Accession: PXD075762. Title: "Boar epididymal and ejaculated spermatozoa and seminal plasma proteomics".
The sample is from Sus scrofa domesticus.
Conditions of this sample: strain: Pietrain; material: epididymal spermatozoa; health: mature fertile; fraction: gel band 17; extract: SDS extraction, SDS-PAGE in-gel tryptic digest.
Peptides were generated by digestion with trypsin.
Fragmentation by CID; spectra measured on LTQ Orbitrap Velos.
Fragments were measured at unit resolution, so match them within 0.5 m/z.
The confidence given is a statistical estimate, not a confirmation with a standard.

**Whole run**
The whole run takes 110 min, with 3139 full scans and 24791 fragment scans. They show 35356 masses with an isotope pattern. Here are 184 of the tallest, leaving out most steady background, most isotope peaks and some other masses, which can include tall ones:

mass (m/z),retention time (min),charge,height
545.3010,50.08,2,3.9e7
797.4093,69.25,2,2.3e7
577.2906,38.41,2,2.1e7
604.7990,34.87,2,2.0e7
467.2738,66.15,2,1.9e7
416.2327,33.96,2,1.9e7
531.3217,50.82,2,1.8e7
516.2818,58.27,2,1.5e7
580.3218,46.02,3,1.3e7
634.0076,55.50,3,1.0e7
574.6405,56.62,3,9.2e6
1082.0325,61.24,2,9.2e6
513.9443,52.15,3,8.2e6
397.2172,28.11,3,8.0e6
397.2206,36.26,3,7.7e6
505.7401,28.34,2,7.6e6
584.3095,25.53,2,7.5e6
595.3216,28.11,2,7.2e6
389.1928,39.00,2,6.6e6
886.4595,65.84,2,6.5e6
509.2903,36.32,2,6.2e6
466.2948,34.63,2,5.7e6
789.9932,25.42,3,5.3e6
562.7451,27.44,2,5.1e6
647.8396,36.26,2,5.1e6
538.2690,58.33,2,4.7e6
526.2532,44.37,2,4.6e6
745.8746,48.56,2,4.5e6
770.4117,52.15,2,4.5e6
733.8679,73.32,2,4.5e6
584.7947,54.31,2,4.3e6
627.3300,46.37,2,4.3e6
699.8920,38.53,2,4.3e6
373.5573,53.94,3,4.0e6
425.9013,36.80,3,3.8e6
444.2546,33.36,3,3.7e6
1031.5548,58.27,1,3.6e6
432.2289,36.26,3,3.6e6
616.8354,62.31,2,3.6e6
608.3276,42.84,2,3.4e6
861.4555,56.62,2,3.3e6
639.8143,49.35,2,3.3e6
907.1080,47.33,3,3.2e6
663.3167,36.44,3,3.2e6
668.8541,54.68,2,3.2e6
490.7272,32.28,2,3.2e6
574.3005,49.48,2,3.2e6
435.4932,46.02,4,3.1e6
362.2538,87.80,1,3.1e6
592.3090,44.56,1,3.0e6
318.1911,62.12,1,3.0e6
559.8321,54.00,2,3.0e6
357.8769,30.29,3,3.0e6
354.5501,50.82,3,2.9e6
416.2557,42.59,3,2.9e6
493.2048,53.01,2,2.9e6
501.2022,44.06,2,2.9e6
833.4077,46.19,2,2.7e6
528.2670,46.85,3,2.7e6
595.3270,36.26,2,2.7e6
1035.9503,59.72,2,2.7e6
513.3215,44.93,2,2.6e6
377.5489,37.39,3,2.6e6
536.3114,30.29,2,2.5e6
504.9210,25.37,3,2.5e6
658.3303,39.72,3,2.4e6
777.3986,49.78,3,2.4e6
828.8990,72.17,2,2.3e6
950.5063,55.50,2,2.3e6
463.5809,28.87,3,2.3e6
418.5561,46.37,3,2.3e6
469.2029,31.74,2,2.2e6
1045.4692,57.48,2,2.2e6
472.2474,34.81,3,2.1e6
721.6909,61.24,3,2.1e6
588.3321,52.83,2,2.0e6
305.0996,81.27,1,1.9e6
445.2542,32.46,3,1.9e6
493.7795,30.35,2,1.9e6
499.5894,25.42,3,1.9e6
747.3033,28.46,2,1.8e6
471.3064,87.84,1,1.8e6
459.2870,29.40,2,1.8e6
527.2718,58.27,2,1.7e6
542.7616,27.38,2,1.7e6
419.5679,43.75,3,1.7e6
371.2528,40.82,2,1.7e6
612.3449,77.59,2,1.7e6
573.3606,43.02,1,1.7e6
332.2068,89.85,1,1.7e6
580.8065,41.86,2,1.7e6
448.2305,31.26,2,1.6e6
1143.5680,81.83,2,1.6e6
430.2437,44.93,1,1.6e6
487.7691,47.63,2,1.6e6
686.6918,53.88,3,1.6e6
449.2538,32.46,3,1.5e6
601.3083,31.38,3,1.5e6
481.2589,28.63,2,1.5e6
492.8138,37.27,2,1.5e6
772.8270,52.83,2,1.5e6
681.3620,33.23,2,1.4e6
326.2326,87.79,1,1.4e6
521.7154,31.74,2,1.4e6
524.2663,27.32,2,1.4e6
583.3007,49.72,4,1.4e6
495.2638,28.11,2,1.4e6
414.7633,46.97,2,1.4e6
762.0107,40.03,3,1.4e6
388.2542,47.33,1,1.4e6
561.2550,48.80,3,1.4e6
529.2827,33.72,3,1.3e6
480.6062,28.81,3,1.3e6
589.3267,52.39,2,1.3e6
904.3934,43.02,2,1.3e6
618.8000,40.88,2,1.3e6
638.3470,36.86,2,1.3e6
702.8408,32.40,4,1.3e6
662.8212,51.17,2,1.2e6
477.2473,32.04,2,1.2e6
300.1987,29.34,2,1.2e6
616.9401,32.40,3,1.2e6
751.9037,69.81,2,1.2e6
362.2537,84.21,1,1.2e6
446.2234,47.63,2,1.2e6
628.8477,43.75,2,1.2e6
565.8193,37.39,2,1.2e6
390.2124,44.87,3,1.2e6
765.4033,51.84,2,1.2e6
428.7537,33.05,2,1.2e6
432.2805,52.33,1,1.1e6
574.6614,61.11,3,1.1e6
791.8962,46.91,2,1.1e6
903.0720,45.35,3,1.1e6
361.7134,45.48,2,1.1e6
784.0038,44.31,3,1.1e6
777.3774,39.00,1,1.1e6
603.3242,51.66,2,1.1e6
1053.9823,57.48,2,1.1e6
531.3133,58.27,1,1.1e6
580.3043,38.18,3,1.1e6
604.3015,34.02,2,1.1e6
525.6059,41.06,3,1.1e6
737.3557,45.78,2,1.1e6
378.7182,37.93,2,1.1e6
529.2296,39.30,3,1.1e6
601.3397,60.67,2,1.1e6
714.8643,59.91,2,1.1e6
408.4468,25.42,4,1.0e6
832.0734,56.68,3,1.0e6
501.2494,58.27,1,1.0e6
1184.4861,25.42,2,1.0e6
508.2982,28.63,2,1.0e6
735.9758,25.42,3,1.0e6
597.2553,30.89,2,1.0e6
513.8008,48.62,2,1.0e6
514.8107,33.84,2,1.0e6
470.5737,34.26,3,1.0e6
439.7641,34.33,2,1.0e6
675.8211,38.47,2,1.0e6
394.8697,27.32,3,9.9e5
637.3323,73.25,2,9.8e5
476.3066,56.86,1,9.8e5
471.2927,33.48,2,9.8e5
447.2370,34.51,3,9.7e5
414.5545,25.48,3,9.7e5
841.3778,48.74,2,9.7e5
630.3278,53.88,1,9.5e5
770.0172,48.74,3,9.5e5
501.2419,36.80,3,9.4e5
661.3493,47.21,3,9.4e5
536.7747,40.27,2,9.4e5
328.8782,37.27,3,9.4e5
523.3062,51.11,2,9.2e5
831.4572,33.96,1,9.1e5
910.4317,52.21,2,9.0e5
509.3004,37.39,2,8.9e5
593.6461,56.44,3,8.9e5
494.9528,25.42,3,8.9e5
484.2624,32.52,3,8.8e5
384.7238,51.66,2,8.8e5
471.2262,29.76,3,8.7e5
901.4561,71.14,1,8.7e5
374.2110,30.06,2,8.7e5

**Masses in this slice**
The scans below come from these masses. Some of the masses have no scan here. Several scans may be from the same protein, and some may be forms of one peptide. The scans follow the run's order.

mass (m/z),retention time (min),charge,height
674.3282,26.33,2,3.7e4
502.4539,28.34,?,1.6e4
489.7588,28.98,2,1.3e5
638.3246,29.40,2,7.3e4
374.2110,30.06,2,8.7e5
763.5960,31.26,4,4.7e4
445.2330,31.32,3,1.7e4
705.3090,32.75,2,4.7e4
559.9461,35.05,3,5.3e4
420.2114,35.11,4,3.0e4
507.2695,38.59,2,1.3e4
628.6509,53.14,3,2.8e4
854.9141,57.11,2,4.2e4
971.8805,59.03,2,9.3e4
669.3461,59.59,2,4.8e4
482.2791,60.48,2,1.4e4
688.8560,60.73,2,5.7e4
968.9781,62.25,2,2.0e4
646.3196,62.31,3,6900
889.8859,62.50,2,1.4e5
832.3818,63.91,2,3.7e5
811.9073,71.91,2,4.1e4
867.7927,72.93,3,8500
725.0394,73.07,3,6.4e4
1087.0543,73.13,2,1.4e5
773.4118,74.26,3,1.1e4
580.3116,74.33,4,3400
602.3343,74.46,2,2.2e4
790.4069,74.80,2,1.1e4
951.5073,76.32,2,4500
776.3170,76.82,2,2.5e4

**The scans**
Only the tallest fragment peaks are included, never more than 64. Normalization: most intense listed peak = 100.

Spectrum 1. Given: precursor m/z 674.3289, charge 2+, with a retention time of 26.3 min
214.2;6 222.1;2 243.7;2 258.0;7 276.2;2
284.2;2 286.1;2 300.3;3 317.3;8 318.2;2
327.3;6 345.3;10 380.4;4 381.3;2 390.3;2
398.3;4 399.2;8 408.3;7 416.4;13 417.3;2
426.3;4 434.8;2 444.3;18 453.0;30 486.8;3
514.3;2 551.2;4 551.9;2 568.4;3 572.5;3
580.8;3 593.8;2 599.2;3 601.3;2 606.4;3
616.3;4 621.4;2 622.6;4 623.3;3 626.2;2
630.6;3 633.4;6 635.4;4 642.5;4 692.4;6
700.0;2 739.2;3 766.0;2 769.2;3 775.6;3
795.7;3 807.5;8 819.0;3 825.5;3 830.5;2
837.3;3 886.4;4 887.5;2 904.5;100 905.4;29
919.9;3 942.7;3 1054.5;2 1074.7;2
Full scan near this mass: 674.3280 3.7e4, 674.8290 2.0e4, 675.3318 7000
Interpreted peaks:
y6	635.4
y7 +G	692.4
y8 +N[Deamidated]	807.5
y9 +P	904.5
y9++	453.0
y11 +GL	1074.7
b5	444.3
y9-H2O	886.4
b5-H2O	426.3
a5	416.4
y9 isotope	905.4
Candidate: VSSGLPN[Deamidated]GSQSASR (confidence 0.85)
From: Heat shock protein beta-9 (A0A4X1U196)

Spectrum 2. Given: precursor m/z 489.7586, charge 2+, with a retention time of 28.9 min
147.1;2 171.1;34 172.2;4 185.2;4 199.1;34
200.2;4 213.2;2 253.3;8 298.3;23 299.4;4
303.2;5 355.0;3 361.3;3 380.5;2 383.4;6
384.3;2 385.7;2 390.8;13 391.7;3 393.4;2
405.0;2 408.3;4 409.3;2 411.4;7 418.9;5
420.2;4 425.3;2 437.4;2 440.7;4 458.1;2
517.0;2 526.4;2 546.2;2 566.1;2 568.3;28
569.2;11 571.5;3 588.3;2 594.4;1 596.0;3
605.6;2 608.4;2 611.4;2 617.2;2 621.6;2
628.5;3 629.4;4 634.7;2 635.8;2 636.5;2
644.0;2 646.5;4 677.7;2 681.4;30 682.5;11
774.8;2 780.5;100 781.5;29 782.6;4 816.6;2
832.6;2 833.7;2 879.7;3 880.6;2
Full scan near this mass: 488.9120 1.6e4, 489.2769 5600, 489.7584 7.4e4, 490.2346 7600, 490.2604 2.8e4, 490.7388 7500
Interpreted peaks:
y3 +TC[Carbamidomethyl]K	408.3
y4 +C[Carbamidomethyl]	568.3
y5 +L	681.4
y6 +V	780.5
y6++	390.8
y7 +V	879.7
b2 +VV	199.1
b3 +V	298.3
b4 +L	411.4
b5 +C[Carbamidomethyl]	571.5
a2	171.1
a4	383.4
y3 isotope	409.3
y4 isotope	569.2
y5 isotope	682.5
y6 isotope	781.5
y7 isotope	880.6
Candidate: VVVLC[Carbamidomethyl]TC[Carbamidomethyl]K (confidence 0.99)
From: CDGSH iron sulfur domain 3 (CISD3, A0A4X1UIQ5)

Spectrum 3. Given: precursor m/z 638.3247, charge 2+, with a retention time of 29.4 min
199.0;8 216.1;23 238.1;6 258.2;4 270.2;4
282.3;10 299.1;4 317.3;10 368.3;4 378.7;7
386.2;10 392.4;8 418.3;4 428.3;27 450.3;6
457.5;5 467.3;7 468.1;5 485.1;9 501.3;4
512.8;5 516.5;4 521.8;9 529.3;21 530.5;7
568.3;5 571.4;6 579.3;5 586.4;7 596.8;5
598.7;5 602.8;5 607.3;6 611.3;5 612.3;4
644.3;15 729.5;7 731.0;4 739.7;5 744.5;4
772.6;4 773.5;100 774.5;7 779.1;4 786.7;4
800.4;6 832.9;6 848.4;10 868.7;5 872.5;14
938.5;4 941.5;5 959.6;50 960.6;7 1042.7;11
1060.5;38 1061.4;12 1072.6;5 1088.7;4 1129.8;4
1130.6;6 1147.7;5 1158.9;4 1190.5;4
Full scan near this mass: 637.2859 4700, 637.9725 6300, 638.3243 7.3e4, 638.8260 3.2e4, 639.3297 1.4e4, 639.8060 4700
Interpreted peaks:
y4	428.3
y5 +T	529.3
y6 +D	644.3
y7 +E	773.5
y8 +V	872.5
y9 +S	959.6
y10 +T	1060.5
b2 +SQ	216.1
b3 +T	317.3
b8	848.4
y9-H2O	941.5
y10-H2O++	521.8
b2-NH3	199.0
b3-H2O	299.1
b4-H2O	386.2
y7 isotope	774.5
y9 isotope	960.6
y10 isotope	1061.4
Candidate: SQTSVEDTPALK (confidence 0.99)
From: Sperm surface protein Sp17 (SPA17, A0A8D0M0X5)

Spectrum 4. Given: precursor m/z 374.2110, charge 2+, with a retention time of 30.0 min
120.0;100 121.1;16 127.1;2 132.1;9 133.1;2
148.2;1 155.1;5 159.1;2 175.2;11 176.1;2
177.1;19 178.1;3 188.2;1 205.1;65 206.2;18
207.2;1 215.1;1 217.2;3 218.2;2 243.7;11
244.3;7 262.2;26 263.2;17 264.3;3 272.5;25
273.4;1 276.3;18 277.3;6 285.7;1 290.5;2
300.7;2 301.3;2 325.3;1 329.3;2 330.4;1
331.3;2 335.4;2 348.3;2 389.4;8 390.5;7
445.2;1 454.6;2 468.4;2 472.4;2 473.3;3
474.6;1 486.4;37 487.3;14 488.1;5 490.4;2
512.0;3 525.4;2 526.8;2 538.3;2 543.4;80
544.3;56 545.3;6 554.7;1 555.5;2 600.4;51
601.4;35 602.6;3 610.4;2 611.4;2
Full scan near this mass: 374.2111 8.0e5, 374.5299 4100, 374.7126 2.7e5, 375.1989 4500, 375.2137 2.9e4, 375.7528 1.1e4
Interpreted peaks:
y1 +R	175.2
y2 +T	276.3
y3 +L	389.4
y4 +P	486.4
y4++	243.7
y5 +G	543.4
y5++	272.5
y6 +G	600.4
b2 +FG	205.1
b3 +G	262.2
b5 +PL	472.4
y4-H2O	468.4
y5-H2O	525.4
a2	177.1
y4 isotope	487.3
Candidate: FGGPLTR (confidence 0.99)
From: Protein MENT (C4H1orf56, A0A8D0XNL4)

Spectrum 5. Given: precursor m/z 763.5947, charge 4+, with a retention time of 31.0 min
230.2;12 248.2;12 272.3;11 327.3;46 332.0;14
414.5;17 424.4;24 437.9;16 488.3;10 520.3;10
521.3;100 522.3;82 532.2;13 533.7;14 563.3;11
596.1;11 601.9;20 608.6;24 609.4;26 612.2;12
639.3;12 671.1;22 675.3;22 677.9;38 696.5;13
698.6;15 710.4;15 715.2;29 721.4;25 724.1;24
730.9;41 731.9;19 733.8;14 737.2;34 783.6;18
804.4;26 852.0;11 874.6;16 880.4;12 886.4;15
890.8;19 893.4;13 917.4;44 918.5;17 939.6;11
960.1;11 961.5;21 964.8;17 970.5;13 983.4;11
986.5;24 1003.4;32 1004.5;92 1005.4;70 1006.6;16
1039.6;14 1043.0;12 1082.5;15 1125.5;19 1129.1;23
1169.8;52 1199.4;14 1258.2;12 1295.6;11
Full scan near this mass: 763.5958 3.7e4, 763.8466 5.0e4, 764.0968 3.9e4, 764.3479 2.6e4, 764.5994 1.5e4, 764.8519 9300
Interpreted peaks: -
Candidate: unknown

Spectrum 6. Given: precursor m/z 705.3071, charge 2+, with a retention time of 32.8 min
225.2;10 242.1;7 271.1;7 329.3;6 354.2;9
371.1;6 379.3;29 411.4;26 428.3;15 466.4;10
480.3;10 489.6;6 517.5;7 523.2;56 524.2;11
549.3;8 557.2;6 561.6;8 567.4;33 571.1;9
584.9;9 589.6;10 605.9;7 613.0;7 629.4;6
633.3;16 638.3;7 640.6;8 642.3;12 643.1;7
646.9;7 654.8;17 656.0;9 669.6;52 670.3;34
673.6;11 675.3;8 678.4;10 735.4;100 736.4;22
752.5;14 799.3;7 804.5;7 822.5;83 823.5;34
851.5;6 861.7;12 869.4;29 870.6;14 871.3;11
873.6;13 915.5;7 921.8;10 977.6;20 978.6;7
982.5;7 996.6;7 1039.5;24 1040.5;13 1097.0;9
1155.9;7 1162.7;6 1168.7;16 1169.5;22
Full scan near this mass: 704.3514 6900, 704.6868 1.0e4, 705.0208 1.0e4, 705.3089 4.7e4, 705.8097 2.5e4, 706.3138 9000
Interpreted peaks:
y3 +GFR	379.3
y4 +S	466.4
y5 +G	523.2
y6 +D	638.3
y7 +P	735.4
y8 +S	822.5
y9 +C[Carbamidomethyl]	982.5
y10 +G	1039.5
y11 +E	1168.7
y11++	584.9
b2 +QL	242.1
b3 +E	371.1
b4 +G	428.3
b6 +C[Carbamidomethyl]S	675.3
y8-H2O	804.5
b2-NH3	225.2
b3-NH3	354.2
b8-H2O	869.4
y5 isotope	524.2
y7 isotope	736.4
y8 isotope	823.5
b8-H2O isotope	870.6
y10 isotope	1040.5
Candidate: QLEGC[Carbamidomethyl]SPDGSGFR (confidence 0.99)
From: Heat shock protein beta-9 (A0A4X1U196)

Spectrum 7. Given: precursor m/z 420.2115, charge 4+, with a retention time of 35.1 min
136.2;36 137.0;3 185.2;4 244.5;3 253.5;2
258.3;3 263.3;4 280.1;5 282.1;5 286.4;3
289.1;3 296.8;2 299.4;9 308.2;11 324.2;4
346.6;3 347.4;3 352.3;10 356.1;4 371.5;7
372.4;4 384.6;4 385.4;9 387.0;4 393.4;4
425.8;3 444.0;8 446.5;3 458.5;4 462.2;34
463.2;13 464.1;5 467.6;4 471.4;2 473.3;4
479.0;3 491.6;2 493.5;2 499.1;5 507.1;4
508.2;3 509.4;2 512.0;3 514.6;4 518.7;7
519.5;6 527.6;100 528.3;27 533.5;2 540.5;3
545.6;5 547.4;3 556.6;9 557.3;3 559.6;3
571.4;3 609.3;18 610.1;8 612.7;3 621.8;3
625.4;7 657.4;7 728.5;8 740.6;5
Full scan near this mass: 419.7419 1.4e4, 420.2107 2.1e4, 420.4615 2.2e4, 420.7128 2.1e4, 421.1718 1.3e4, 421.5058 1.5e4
Interpreted peaks:
y9++	527.6
y9+++	352.3
y10++ +Y	609.3
b2 +C[Carbamidomethyl]F	308.2
b4 +PG	462.2
b5 +Y	625.4
Imm-Y	136.2
b4 isotope	463.2
Candidate: C[Carbamidomethyl]FPGYGM[Oxidation]NILKHPK (confidence 0.85)
From: Zona pellucida-binding protein 1 (ZPBP, Q29108)

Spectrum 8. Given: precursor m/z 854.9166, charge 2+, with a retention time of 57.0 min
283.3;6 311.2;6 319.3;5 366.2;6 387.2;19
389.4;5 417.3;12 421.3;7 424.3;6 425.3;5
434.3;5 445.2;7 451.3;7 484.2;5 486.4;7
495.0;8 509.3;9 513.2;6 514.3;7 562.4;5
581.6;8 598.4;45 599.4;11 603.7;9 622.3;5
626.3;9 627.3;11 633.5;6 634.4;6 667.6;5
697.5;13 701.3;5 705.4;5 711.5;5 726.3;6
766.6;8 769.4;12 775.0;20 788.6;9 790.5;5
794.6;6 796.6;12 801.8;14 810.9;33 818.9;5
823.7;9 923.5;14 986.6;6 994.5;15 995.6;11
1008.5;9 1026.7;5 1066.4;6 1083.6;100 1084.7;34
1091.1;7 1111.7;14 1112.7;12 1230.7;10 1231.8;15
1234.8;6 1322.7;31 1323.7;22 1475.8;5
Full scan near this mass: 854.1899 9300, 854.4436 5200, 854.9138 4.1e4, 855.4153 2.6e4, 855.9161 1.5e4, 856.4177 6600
Interpreted peaks:
y4	387.2
y6 +PN	598.4
y9 +KPY	986.6
y10 +P	1083.6
y11 +F	1230.7
y12++ +Y	697.5
b5	626.3
b9	1111.7
b11 +PN	1322.7
b13++ +PE	775.0
y5-NH3	484.2
b6-H2O	705.4
a4	451.3
y6 isotope	599.4
y10 isotope	1084.7
b9 isotope	1112.7
b11 isotope	1323.7
Candidate: LSDYFPKPYPNPEAA (confidence 0.99)
From: Cytochrome c1, heme protein, mitochondrial (CYC1, A0A287AZF9)

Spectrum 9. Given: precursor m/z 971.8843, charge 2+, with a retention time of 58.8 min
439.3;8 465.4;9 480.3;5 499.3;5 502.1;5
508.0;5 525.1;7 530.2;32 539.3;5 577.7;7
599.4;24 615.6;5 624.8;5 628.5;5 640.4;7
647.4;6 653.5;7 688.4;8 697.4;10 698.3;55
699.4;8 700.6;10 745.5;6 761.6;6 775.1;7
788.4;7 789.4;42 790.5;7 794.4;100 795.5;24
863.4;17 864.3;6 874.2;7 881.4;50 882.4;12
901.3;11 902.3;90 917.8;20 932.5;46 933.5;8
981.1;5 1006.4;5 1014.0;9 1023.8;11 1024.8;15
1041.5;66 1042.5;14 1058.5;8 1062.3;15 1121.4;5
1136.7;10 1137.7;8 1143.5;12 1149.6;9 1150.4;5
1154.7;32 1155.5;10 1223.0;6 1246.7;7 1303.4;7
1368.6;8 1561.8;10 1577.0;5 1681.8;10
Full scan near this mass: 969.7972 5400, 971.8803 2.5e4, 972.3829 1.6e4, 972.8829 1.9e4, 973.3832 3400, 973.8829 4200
Interpreted peaks:
y4	539.3
y5 +T	640.4
y6 +G	697.4
y7 +P	794.4
y8 +S	881.4
y9 +C[Carbamidomethyl]	1041.5
y10 +I	1154.7
y10++	577.7
b4	530.2
b6 +C[Carbamidomethyl]V	789.4
b7 +I	902.3
b8 +C[Carbamidomethyl]	1062.3
b9 +S	1149.6
b10 +P	1246.7
b11 +G	1303.4
b14 +TYN	1681.8
y8-H2O	863.4
y10-H2O	1136.7
y12-H2O++	698.3
a4	502.1
a9	1121.4
b6 isotope	790.5
y7 isotope	795.5
y8-H2O isotope	864.3
y8 isotope	882.4
y9 isotope	1042.5
y10-H2O isotope	1137.7
b9 isotope	1150.4
y10 isotope	1155.5
Candidate: C[Pyro-carbamidomethyl]PEC[Carbamidomethyl]C[Carbamidomethyl]VIC[Carbamidomethyl]SPGTYNSR (confidence 0.70)
From: Zona pellucida-binding protein 1 (ZPBP, Q29108), if the peptide is right

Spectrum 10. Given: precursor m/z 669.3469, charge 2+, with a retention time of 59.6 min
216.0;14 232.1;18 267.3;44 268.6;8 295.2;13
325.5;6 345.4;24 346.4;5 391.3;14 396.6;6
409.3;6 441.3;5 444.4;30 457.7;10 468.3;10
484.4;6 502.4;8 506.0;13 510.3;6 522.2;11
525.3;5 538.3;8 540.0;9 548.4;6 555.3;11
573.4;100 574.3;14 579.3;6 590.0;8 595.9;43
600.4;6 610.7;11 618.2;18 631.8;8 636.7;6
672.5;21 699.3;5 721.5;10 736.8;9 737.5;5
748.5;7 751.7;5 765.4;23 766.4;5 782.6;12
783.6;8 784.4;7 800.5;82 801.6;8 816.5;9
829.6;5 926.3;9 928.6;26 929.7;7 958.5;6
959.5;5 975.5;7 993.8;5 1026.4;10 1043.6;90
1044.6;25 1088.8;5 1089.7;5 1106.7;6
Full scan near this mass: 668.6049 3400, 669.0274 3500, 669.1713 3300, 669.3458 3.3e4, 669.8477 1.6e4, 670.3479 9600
Interpreted peaks:
y2 +GR	232.1
y3 +L	345.4
y4 +V	444.4
y5 +E	573.4
y6 +V	672.5
y7 +Q	800.5
y8 +Q	928.6
y9 +N[Deamidated]	1043.6
y10++ +F	595.9
b2 +FF	295.2
b4 +N[Deamidated]Q	538.3
b6 +QV	765.4
b9 +EVL	1106.7
y5-H2O	555.3
b6-NH3	748.5
b8-H2O	975.5
a2	267.3
a4	510.3
a6	737.5
y5 isotope	574.3
b6 isotope	766.4
y7 isotope	801.6
y8 isotope	929.7
y9 isotope	1044.6
Candidate: FFN[Deamidated]QQVEVLGR (confidence 0.50); FFNQ[Deamidated]QVEVLGR (confidence 0.45)
From: Zona pellucida-binding protein 1 (ZPBP, Q29108)

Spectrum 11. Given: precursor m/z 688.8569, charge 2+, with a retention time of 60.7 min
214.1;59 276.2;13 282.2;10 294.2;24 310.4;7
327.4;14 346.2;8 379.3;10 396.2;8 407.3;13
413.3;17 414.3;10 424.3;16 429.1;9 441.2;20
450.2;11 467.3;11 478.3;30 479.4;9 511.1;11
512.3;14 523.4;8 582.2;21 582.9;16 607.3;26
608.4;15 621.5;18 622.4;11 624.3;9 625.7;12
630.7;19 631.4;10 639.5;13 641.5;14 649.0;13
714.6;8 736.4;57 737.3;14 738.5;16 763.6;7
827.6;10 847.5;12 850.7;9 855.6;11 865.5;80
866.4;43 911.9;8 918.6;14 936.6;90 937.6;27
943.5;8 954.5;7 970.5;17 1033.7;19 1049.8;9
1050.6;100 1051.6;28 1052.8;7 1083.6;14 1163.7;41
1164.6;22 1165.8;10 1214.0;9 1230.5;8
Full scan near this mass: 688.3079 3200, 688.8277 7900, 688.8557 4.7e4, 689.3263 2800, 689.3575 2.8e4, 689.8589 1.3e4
Interpreted peaks:
y2 +FK	294.2
y3 +L	407.3
y4 +A	478.3
y5 +E	607.3
y6 +E	736.4
y7 +E	865.5
y8 +A	936.6
y9 +N	1050.6
y10 +L	1163.7
y11++ +N	639.5
b2 +VN	214.1
b3 +L	327.4
b4 +N	441.2
b5 +A	512.3
b6 +E	641.5
b9 +EEA	970.5
b10 +L	1083.6
b11 +F	1230.5
y2-H2O	276.2
b3-NH3	310.4
b6-NH3	624.3
a4	413.3
b4-NH3 or y7-H2O++	424.3
y4 isotope	479.4
y6 isotope	737.3
y7 isotope	866.4
y8 isotope	937.6
y9 isotope	1051.6
y10 isotope	1164.6
Candidate: VNLNAEEEALFK (confidence 0.99)
From: L-lactate dehydrogenase C chain (LDHC, Q9TSX5)

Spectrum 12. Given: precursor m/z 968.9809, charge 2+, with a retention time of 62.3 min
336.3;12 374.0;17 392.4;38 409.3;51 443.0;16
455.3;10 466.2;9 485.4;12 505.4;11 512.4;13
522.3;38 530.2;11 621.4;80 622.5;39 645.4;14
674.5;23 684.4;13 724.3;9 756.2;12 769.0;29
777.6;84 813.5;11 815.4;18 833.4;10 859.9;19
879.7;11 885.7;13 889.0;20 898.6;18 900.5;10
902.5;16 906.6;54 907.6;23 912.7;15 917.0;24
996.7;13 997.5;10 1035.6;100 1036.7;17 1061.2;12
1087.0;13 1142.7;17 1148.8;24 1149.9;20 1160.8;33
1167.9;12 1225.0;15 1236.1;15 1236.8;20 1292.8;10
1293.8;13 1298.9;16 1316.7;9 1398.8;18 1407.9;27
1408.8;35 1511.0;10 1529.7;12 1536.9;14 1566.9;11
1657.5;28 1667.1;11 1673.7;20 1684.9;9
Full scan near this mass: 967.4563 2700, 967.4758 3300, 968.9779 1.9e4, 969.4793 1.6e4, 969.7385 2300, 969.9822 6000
Interpreted peaks:
y3 +YAR	409.3
y4 +I	522.3
y5 +V	621.4
y7 +GV	777.6
y8 +E	906.6
y9 +E	1035.6
y10 +L	1148.8
y12 +GS	1292.8
y13 +D	1407.9
y14 +E	1536.9
y14++	769.0
y15++ +E	833.4
y17++ +SA	912.7
b5	530.2
b6 +D	645.4
b9 +GSL	902.5
b11 +EE	1160.8
b13 +GV	1316.7
y3-NH3	392.4
y4-NH3	505.4
b5-H2O	512.4
b7-H2O	684.4
b11-H2O	1142.7
b15-H2O	1511.0
a7	674.5
y5 isotope	622.5
y8 isotope	907.6
y9 isotope	1036.7
y10 isotope	1149.9
Candidate: LSAEEDGSLEEGVVIYAR (confidence 0.99)
From: Protein MENT (C4H1orf56, A0A8D0XNL4)

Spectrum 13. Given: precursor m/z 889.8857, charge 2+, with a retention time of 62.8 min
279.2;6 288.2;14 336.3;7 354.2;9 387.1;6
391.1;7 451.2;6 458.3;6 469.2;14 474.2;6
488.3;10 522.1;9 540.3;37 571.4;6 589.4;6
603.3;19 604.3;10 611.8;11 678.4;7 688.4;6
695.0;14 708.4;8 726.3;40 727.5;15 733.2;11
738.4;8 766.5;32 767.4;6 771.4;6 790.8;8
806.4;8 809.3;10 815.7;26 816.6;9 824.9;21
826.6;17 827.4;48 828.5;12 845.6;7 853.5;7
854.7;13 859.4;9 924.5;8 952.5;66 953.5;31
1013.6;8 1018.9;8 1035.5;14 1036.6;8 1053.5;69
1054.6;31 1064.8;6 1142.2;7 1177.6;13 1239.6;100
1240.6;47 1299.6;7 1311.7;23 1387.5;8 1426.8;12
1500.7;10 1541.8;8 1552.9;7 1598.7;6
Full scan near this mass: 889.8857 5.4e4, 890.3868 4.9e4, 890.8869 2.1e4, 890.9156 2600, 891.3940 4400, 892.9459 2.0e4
Interpreted peaks:
y3 +DGY	354.2
y4 +D	469.2
y5 +A	540.3
y6 +W	726.3
y7 +T	827.4
y9 +SV	1013.6
y14++	854.7
b3 +ARY	391.1
b4 +P	488.3
b5 +D	603.3
b6 +Y	766.5
b7 +S	853.5
b8 +V	952.5
b9 +T	1053.5
b10 +W	1239.6
y3-H2O	336.3
y4-H2O	451.2
y6-H2O	708.4
y7-H2O	809.3
b9-H2O	1035.5
a6	738.4
a8	924.5
b5 isotope	604.3
y6 isotope	727.5
b6 isotope	767.4
y7 isotope	828.5
b8 isotope	953.5
b9 isotope	1054.6
b10 isotope	1240.6
Candidate: ARYPDYSVTWADDGY (confidence 0.99)
From: 14 kDa phosphohistidine phosphatase (PHPT1, P59083)

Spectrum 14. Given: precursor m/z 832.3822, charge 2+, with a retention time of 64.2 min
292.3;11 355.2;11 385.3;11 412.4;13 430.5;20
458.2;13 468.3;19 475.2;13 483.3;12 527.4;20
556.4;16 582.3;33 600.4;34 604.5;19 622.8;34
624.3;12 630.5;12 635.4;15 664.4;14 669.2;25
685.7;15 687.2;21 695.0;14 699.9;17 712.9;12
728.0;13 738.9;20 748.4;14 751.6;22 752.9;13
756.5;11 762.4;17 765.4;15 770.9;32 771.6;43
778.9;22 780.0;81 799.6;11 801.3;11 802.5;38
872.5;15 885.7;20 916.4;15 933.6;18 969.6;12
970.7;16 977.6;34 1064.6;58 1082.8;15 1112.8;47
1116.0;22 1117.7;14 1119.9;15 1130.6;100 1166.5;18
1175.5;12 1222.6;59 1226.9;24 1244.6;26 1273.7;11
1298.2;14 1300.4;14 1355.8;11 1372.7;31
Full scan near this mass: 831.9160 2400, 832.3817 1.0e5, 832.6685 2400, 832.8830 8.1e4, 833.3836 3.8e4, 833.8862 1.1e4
Interpreted peaks:
y2 +WS	292.3
y6	748.4
y8 +DN	977.6
y9 +S	1064.6
y11 +SA	1222.6
b7	600.4
b9 +SD	802.5
b10 +N	916.4
b12 +TL	1130.6
b13 +N	1244.6
b14 +Q	1372.7
y10-H2O	1117.7
b7-H2O	582.3
b14-NH3	1355.8
Candidate: AAADLSASDNTLNQWS (confidence 0.99)
From: Protein MENT (C4H1orf56, A0A8D0XNL4)

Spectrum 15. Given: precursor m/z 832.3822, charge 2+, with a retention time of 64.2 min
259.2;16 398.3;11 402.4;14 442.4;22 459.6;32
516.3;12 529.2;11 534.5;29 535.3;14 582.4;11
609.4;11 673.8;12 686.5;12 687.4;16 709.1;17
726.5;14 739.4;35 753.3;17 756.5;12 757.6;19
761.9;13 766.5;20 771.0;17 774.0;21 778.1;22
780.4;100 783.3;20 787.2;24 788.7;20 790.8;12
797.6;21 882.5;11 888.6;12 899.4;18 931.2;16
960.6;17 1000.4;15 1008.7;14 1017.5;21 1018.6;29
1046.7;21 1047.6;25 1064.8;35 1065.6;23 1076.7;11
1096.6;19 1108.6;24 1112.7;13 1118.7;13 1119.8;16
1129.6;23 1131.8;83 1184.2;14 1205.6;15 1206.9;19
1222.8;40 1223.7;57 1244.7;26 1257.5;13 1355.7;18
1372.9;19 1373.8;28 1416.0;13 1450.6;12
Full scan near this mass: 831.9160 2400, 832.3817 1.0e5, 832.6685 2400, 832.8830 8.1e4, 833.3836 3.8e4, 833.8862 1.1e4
The same precursor as scan 14 and at about the same time. The peaks in common include that scan's b13, b14, y9 and y11.
Interpreted peaks:
y4	534.5
y9	1064.8
y11 +SA	1222.8
y13 +DL	1450.6
b5	442.4
b6 +S	529.2
b8 +AS	687.4
b11 +DNT	1017.5
b13 +LN	1244.7
b14 +Q	1372.9
y3-H2O	402.4
y4-H2O	516.3
y8-NH3	960.6
y9-H2O	1046.7
y9-NH3	1047.6
y11-NH3	1205.6
b7-H2O	582.4
b10-NH3	899.4
b12-H2O	1112.7
y4 isotope	535.3
Candidate: AAADLSASDNTLNQWS (confidence 0.99)
From: Protein MENT (C4H1orf56, A0A8D0XNL4)

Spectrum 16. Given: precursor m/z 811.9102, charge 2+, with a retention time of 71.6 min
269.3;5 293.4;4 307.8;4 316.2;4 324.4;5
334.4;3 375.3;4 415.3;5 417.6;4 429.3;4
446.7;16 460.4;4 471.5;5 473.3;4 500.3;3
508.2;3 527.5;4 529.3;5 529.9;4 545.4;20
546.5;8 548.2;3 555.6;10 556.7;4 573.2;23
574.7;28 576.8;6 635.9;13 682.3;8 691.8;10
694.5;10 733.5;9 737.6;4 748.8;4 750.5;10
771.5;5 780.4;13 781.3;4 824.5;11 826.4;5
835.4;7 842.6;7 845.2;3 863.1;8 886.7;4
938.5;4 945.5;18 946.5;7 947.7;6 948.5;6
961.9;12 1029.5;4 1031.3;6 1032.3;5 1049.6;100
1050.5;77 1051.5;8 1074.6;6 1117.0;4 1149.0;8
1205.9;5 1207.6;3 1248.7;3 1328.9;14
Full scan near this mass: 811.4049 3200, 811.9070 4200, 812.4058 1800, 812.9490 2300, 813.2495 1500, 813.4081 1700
Interpreted peaks:
y4	545.4
y6 +LI	771.5
y8 +DY	1049.6
y9++ +V	574.7
b5	573.2
y4 isotope	546.5
y8 isotope	1050.5
Candidate: ETENVDYLIQELR picked at isotope +1 (confidence 0.45)
From: Vacuolar protein sorting-associated protein 45 (VPS45, A0A8D1S6E5), if the peptide is right

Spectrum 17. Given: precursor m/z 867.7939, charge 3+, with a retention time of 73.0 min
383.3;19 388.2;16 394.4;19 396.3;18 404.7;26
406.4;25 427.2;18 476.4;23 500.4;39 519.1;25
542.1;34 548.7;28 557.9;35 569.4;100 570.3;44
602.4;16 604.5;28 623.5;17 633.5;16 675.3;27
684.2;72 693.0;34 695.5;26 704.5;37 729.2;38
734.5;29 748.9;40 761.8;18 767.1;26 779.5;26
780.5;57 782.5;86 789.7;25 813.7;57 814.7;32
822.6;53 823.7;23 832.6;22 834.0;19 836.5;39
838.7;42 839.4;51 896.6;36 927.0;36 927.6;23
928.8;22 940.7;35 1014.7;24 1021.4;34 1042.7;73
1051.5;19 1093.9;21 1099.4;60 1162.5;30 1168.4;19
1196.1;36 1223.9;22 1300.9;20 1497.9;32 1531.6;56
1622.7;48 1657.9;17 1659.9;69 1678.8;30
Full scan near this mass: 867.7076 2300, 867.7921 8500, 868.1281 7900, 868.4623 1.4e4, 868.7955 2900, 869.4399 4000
Interpreted peaks:
y5	569.4
y7 +ED	813.7
y8 +I	927.0
y10++ +GV	542.1
y11 +L	1196.1
y16++	896.6
b3 +EYL	406.4
b14++	838.7
y5 isotope	570.3
y7 isotope	814.7
Candidate: EYLLQYNDPNRLGVIEDPALIR (confidence 0.90)
From: NADH dehydrogenase [ubiquinone] 1 beta subcomplex subunit 4 (NDUFB4, A0A8D1I4J9)

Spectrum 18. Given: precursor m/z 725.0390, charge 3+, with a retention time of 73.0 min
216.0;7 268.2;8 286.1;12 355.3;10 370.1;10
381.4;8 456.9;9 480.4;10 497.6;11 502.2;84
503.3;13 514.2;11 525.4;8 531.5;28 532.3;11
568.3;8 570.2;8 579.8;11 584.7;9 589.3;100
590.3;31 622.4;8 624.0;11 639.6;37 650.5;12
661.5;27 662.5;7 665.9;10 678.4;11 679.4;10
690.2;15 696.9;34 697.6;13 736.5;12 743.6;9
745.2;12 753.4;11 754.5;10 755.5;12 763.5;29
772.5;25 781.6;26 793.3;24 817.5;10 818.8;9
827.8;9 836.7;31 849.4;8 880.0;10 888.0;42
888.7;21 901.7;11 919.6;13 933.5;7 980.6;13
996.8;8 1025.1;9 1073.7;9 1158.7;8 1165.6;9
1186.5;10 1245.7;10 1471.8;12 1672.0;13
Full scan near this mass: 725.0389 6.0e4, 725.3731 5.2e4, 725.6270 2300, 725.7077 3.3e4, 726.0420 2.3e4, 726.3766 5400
Interpreted peaks:
y4	502.2
y5 +S	589.3
y7 +DI	817.5
y8 +Y	980.6
y11++ +PAE	639.6
y12++ +D	696.9
y13++ +L	753.4
y16++ +PAT	888.0
b3 +LAT	286.1
b8	781.6
b10++ +DP	497.6
b14	1471.8
b14++	736.5
b15++ +I	793.3
b16 +S	1672.0
b16++	836.7
b3-H2O	268.2
b4-H2O	381.4
b7-H2O	650.5
b8-H2O	763.5
y4 isotope	503.3
y5 isotope	590.3
Candidate: LATLPATLDPAEYDISPETR (confidence 0.99)
From: NADH dehydrogenase [ubiquinone] 1 beta subcomplex subunit 4 (NDUFB4, A0A8D1I4J9)

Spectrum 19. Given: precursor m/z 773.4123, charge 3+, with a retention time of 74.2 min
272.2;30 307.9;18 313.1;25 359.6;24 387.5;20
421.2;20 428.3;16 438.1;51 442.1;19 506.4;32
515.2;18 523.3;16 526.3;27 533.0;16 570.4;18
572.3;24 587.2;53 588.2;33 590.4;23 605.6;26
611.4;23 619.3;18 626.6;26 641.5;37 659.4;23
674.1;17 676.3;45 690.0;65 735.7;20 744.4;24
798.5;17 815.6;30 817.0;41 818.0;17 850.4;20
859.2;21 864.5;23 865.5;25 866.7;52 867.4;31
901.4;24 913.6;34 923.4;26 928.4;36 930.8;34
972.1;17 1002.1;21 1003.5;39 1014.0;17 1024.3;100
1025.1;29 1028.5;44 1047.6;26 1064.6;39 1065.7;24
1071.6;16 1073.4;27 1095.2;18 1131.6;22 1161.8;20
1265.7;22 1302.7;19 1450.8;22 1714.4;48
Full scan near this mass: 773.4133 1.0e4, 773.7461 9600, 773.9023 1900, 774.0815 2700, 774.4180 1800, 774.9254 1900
Interpreted peaks:
y7	864.5
y9 +AE	1064.6
y9++	533.0
y14++	817.0
y15++ +V	866.7
y16++ +I	923.4
y18++ +SD	1024.3
b3 +N[Deamidated]GV	272.2
b6 +SDI	587.2
b9 +VKV	913.6
y9-NH3	1047.6
b6-NH3	570.4
y9 isotope	1065.7
Candidate: N[Deamidated]GVSDIVKVNLNAEEEALFKK (confidence 0.95)
From: L-lactate dehydrogenase C chain (LDHC, Q9TSX5)

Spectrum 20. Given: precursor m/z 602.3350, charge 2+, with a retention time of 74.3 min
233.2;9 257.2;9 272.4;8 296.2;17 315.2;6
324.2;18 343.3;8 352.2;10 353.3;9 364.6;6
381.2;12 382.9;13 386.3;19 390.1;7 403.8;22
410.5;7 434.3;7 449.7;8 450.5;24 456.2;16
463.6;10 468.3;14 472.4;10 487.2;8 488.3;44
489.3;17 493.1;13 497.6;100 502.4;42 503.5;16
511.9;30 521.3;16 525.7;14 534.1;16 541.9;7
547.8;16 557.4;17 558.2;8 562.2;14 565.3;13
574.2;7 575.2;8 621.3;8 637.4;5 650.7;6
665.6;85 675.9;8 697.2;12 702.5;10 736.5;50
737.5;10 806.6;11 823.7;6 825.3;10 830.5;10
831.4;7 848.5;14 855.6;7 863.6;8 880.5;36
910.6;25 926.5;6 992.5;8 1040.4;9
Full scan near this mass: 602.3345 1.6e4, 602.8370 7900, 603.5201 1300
Interpreted peaks:
y4	502.4
y5 +Y	665.6
y6 +A	736.5
y8 +GS	880.5
y9++ +I	497.6
b3 +[Gln->pyro-Glu]-QVI	324.2
b4 +G	381.2
b5 +S	468.3
b7 +AY	702.5
b8 +E	831.4
b6-H2O	521.3
b9-H2O	926.5
a3	296.2
y4 isotope	503.5
y6 isotope	737.5
Candidate: [Gln->pyro-Glu]-QVIGSAYEIIK (confidence 0.99)
From: L-lactate dehydrogenase C chain (LDHC, Q9TSX5)

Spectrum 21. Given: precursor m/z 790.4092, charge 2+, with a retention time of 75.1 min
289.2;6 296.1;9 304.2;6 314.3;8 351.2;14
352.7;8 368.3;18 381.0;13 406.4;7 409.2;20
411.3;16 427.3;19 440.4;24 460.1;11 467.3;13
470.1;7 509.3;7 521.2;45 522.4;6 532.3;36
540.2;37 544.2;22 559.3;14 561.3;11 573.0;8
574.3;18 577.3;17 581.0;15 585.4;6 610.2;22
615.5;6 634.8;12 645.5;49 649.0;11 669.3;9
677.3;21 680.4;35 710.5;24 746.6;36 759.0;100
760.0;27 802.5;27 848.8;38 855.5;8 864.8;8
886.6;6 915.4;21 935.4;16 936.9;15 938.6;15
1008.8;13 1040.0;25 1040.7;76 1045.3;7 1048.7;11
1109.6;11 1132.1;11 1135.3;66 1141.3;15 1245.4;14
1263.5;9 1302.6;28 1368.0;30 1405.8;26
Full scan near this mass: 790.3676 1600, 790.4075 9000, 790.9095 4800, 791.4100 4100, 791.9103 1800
Interpreted peaks:
y5	532.3
y6 +L	645.5
y10	1040.7
y10++	521.2
b5	540.2
b9	935.4
b10 +L	1048.7
b14	1405.8
b4-H2O	409.2
b4 or y4-H2O	427.3
Candidate: [Gln->pyro-Glu]-QDAELPQGLLSQAAR (confidence 0.99)
From: Cystatin LXN-type domain-containing protein (A0A8D1V2U2)

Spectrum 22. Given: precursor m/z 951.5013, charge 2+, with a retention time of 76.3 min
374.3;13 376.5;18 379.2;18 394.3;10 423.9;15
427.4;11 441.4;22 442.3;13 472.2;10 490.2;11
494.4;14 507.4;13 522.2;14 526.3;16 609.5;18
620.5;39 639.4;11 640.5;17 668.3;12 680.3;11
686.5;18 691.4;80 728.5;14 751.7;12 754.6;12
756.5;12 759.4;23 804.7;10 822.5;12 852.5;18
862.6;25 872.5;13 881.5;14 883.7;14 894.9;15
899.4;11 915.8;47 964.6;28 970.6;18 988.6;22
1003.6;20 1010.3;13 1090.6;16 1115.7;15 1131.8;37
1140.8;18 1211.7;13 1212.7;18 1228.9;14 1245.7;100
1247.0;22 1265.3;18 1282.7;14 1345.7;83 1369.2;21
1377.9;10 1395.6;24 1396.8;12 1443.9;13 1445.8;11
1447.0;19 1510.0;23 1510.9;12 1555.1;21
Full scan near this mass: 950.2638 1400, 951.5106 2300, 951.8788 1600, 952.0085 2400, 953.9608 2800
Interpreted peaks:
y4	507.4
y5 +L	620.5
y6 +A	691.4
y9 +AQL	1003.6
y10 +Q	1131.8
y11 +N	1245.7
y13 +VV	1443.9
b8	899.4
b9 +A	970.6
b11 +QL	1211.7
b12 +A	1282.7
b14 +LN	1510.0
b6-H2O	639.4
b8-H2O	881.5
b13-H2O	1377.9
b14 isotope	1510.9
Candidate: ESLEVVNQAQLALNFAR (confidence 0.90)
From: F-actin-capping protein subunit alpha (CAPZA3, A0A8D0M9B4)

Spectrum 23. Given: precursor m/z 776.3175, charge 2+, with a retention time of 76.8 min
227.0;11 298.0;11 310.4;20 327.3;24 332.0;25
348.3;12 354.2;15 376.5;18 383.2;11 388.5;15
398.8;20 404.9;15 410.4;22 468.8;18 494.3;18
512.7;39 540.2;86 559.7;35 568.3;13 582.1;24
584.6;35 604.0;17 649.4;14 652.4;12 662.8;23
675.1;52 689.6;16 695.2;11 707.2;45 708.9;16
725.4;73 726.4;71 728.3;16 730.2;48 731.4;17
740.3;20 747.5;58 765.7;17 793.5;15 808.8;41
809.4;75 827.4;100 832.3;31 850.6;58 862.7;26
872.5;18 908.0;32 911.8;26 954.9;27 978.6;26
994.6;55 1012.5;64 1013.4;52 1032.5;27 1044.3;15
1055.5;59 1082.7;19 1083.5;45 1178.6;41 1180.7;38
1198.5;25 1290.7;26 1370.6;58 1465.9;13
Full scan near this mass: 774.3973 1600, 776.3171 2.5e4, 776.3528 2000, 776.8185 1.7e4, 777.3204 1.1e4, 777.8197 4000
Relative to scan 13, this peptide measures about 227.14 Da lighter. Shared peaks include that scan's y3, y5 and y7. Shifted by that mass: that scan's b8 to 725.4 (b6 here), b10 to 1012.5 (b8 here).
Interpreted peaks:
y3 +DGY	354.2
y5 +AD	540.2
y7 +TW	827.4
b6	725.4
b8 +TW	1012.5
b9 +A	1083.5
b10 +D	1198.5
b12 +DG	1370.6
a3	348.3
Candidate: YPDYSVTWADDGY (confidence 0.99)
From: 14 kDa phosphohistidine phosphatase (PHPT1, P59083)

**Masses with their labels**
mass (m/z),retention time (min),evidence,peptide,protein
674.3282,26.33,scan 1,VSSGLPN[Deamidated]GSQSASR,Heat shock protein beta-9 (A0A4X1U196)
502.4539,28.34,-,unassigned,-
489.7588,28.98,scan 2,VVVLC[Carbamidomethyl]TC[Carbamidomethyl]K,CISD3
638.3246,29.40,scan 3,SQTSVEDTPALK,SPA17
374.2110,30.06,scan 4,FGGPLTR,C4H1orf56
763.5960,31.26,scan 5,unassigned,-
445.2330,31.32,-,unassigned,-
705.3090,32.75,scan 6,QLEGC[Carbamidomethyl]SPDGSGFR,Heat shock protein beta-9 (A0A4X1U196)
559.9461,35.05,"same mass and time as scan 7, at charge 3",C[Carbamidomethyl]FPGYGM[Oxidation]NILKHPK,ZPBP
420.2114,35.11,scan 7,C[Carbamidomethyl]FPGYGM[Oxidation]NILKHPK,ZPBP
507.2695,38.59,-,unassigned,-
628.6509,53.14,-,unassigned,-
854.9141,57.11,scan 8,LSDYFPKPYPNPEAA,CYC1
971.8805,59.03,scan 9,C[Pyro-carbamidomethyl]PEC[Carbamidomethyl]C[Carbamidomethyl]VIC[Carbamidomethyl]SPGTYNSR (uncertain),"ZPBP, if the peptide is right"
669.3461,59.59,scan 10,FFN[Deamidated]QQVEVLGR (site uncertain),ZPBP
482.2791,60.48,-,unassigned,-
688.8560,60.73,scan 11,VNLNAEEEALFK,LDHC
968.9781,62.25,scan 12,LSAEEDGSLEEGVVIYAR,C4H1orf56
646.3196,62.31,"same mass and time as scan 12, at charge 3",LSAEEDGSLEEGVVIYAR,C4H1orf56
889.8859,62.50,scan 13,ARYPDYSVTWADDGY,PHPT1
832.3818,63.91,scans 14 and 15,AAADLSASDNTLNQWS,C4H1orf56
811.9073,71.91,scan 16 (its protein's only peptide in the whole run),ETENVDYLIQELR picked at isotope +1 (only a guess),"VPS45, if the peptide is right (rests on one peptide)"
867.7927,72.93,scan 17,EYLLQYNDPNRLGVIEDPALIR,NDUFB4
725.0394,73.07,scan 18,LATLPATLDPAEYDISPETR,NDUFB4
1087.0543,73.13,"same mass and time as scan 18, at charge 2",LATLPATLDPAEYDISPETR,NDUFB4
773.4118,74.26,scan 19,N[Deamidated]GVSDIVKVNLNAEEEALFKK,LDHC
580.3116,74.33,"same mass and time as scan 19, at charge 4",N[Deamidated]GVSDIVKVNLNAEEEALFKK,LDHC
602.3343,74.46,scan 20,[Gln->pyro-Glu]-QVIGSAYEIIK,LDHC
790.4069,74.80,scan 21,[Gln->pyro-Glu]-QDAELPQGLLSQAAR,Cystatin LXN-type domain-containing protein (A0A8D1V2U2)
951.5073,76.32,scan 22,ESLEVVNQAQLALNFAR,CAPZA3
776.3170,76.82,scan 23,YPDYSVTWADDGY,PHPT1

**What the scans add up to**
- Scans 1 and 6: 2 peptides of Heat shock protein beta-9 (A0A4X1U196). These scans cover residues 4-17 and 84-96 of its 160 residues.
- Scans 4, 12, 14 and 15: 3 peptides of Protein MENT (C4H1orf56, A0A8D0XNL4). These scans cover residues 40-46, 98-115 and 160-175 of its 349 residues.
- Scans 7 and 10: 2 peptides of Zona pellucida-binding protein 1 (ZPBP, Q29108). These scans cover residues 268-278 and 301-314 of its 350 residues. Scan 9 may belong here too.
- Scans 11, 19 and 20: 3 peptides of L-lactate dehydrogenase C chain (LDHC, Q9TSX5). These scans cover residues 233-243 and 298-318 of its 332 residues.
- Scans 13 and 23: 2 peptides of 14 kDa phosphohistidine phosphatase (PHPT1, P59083). These scans cover residues 112-126 of its 126 residues.
- Scans 17 and 18: 2 peptides of NADH dehydrogenase [ubiquinone] 1 beta subcomplex subunit 4 (NDUFB4, A0A8D1I4J9). These scans cover residues 11-30 and 46-67 of its 129 residues.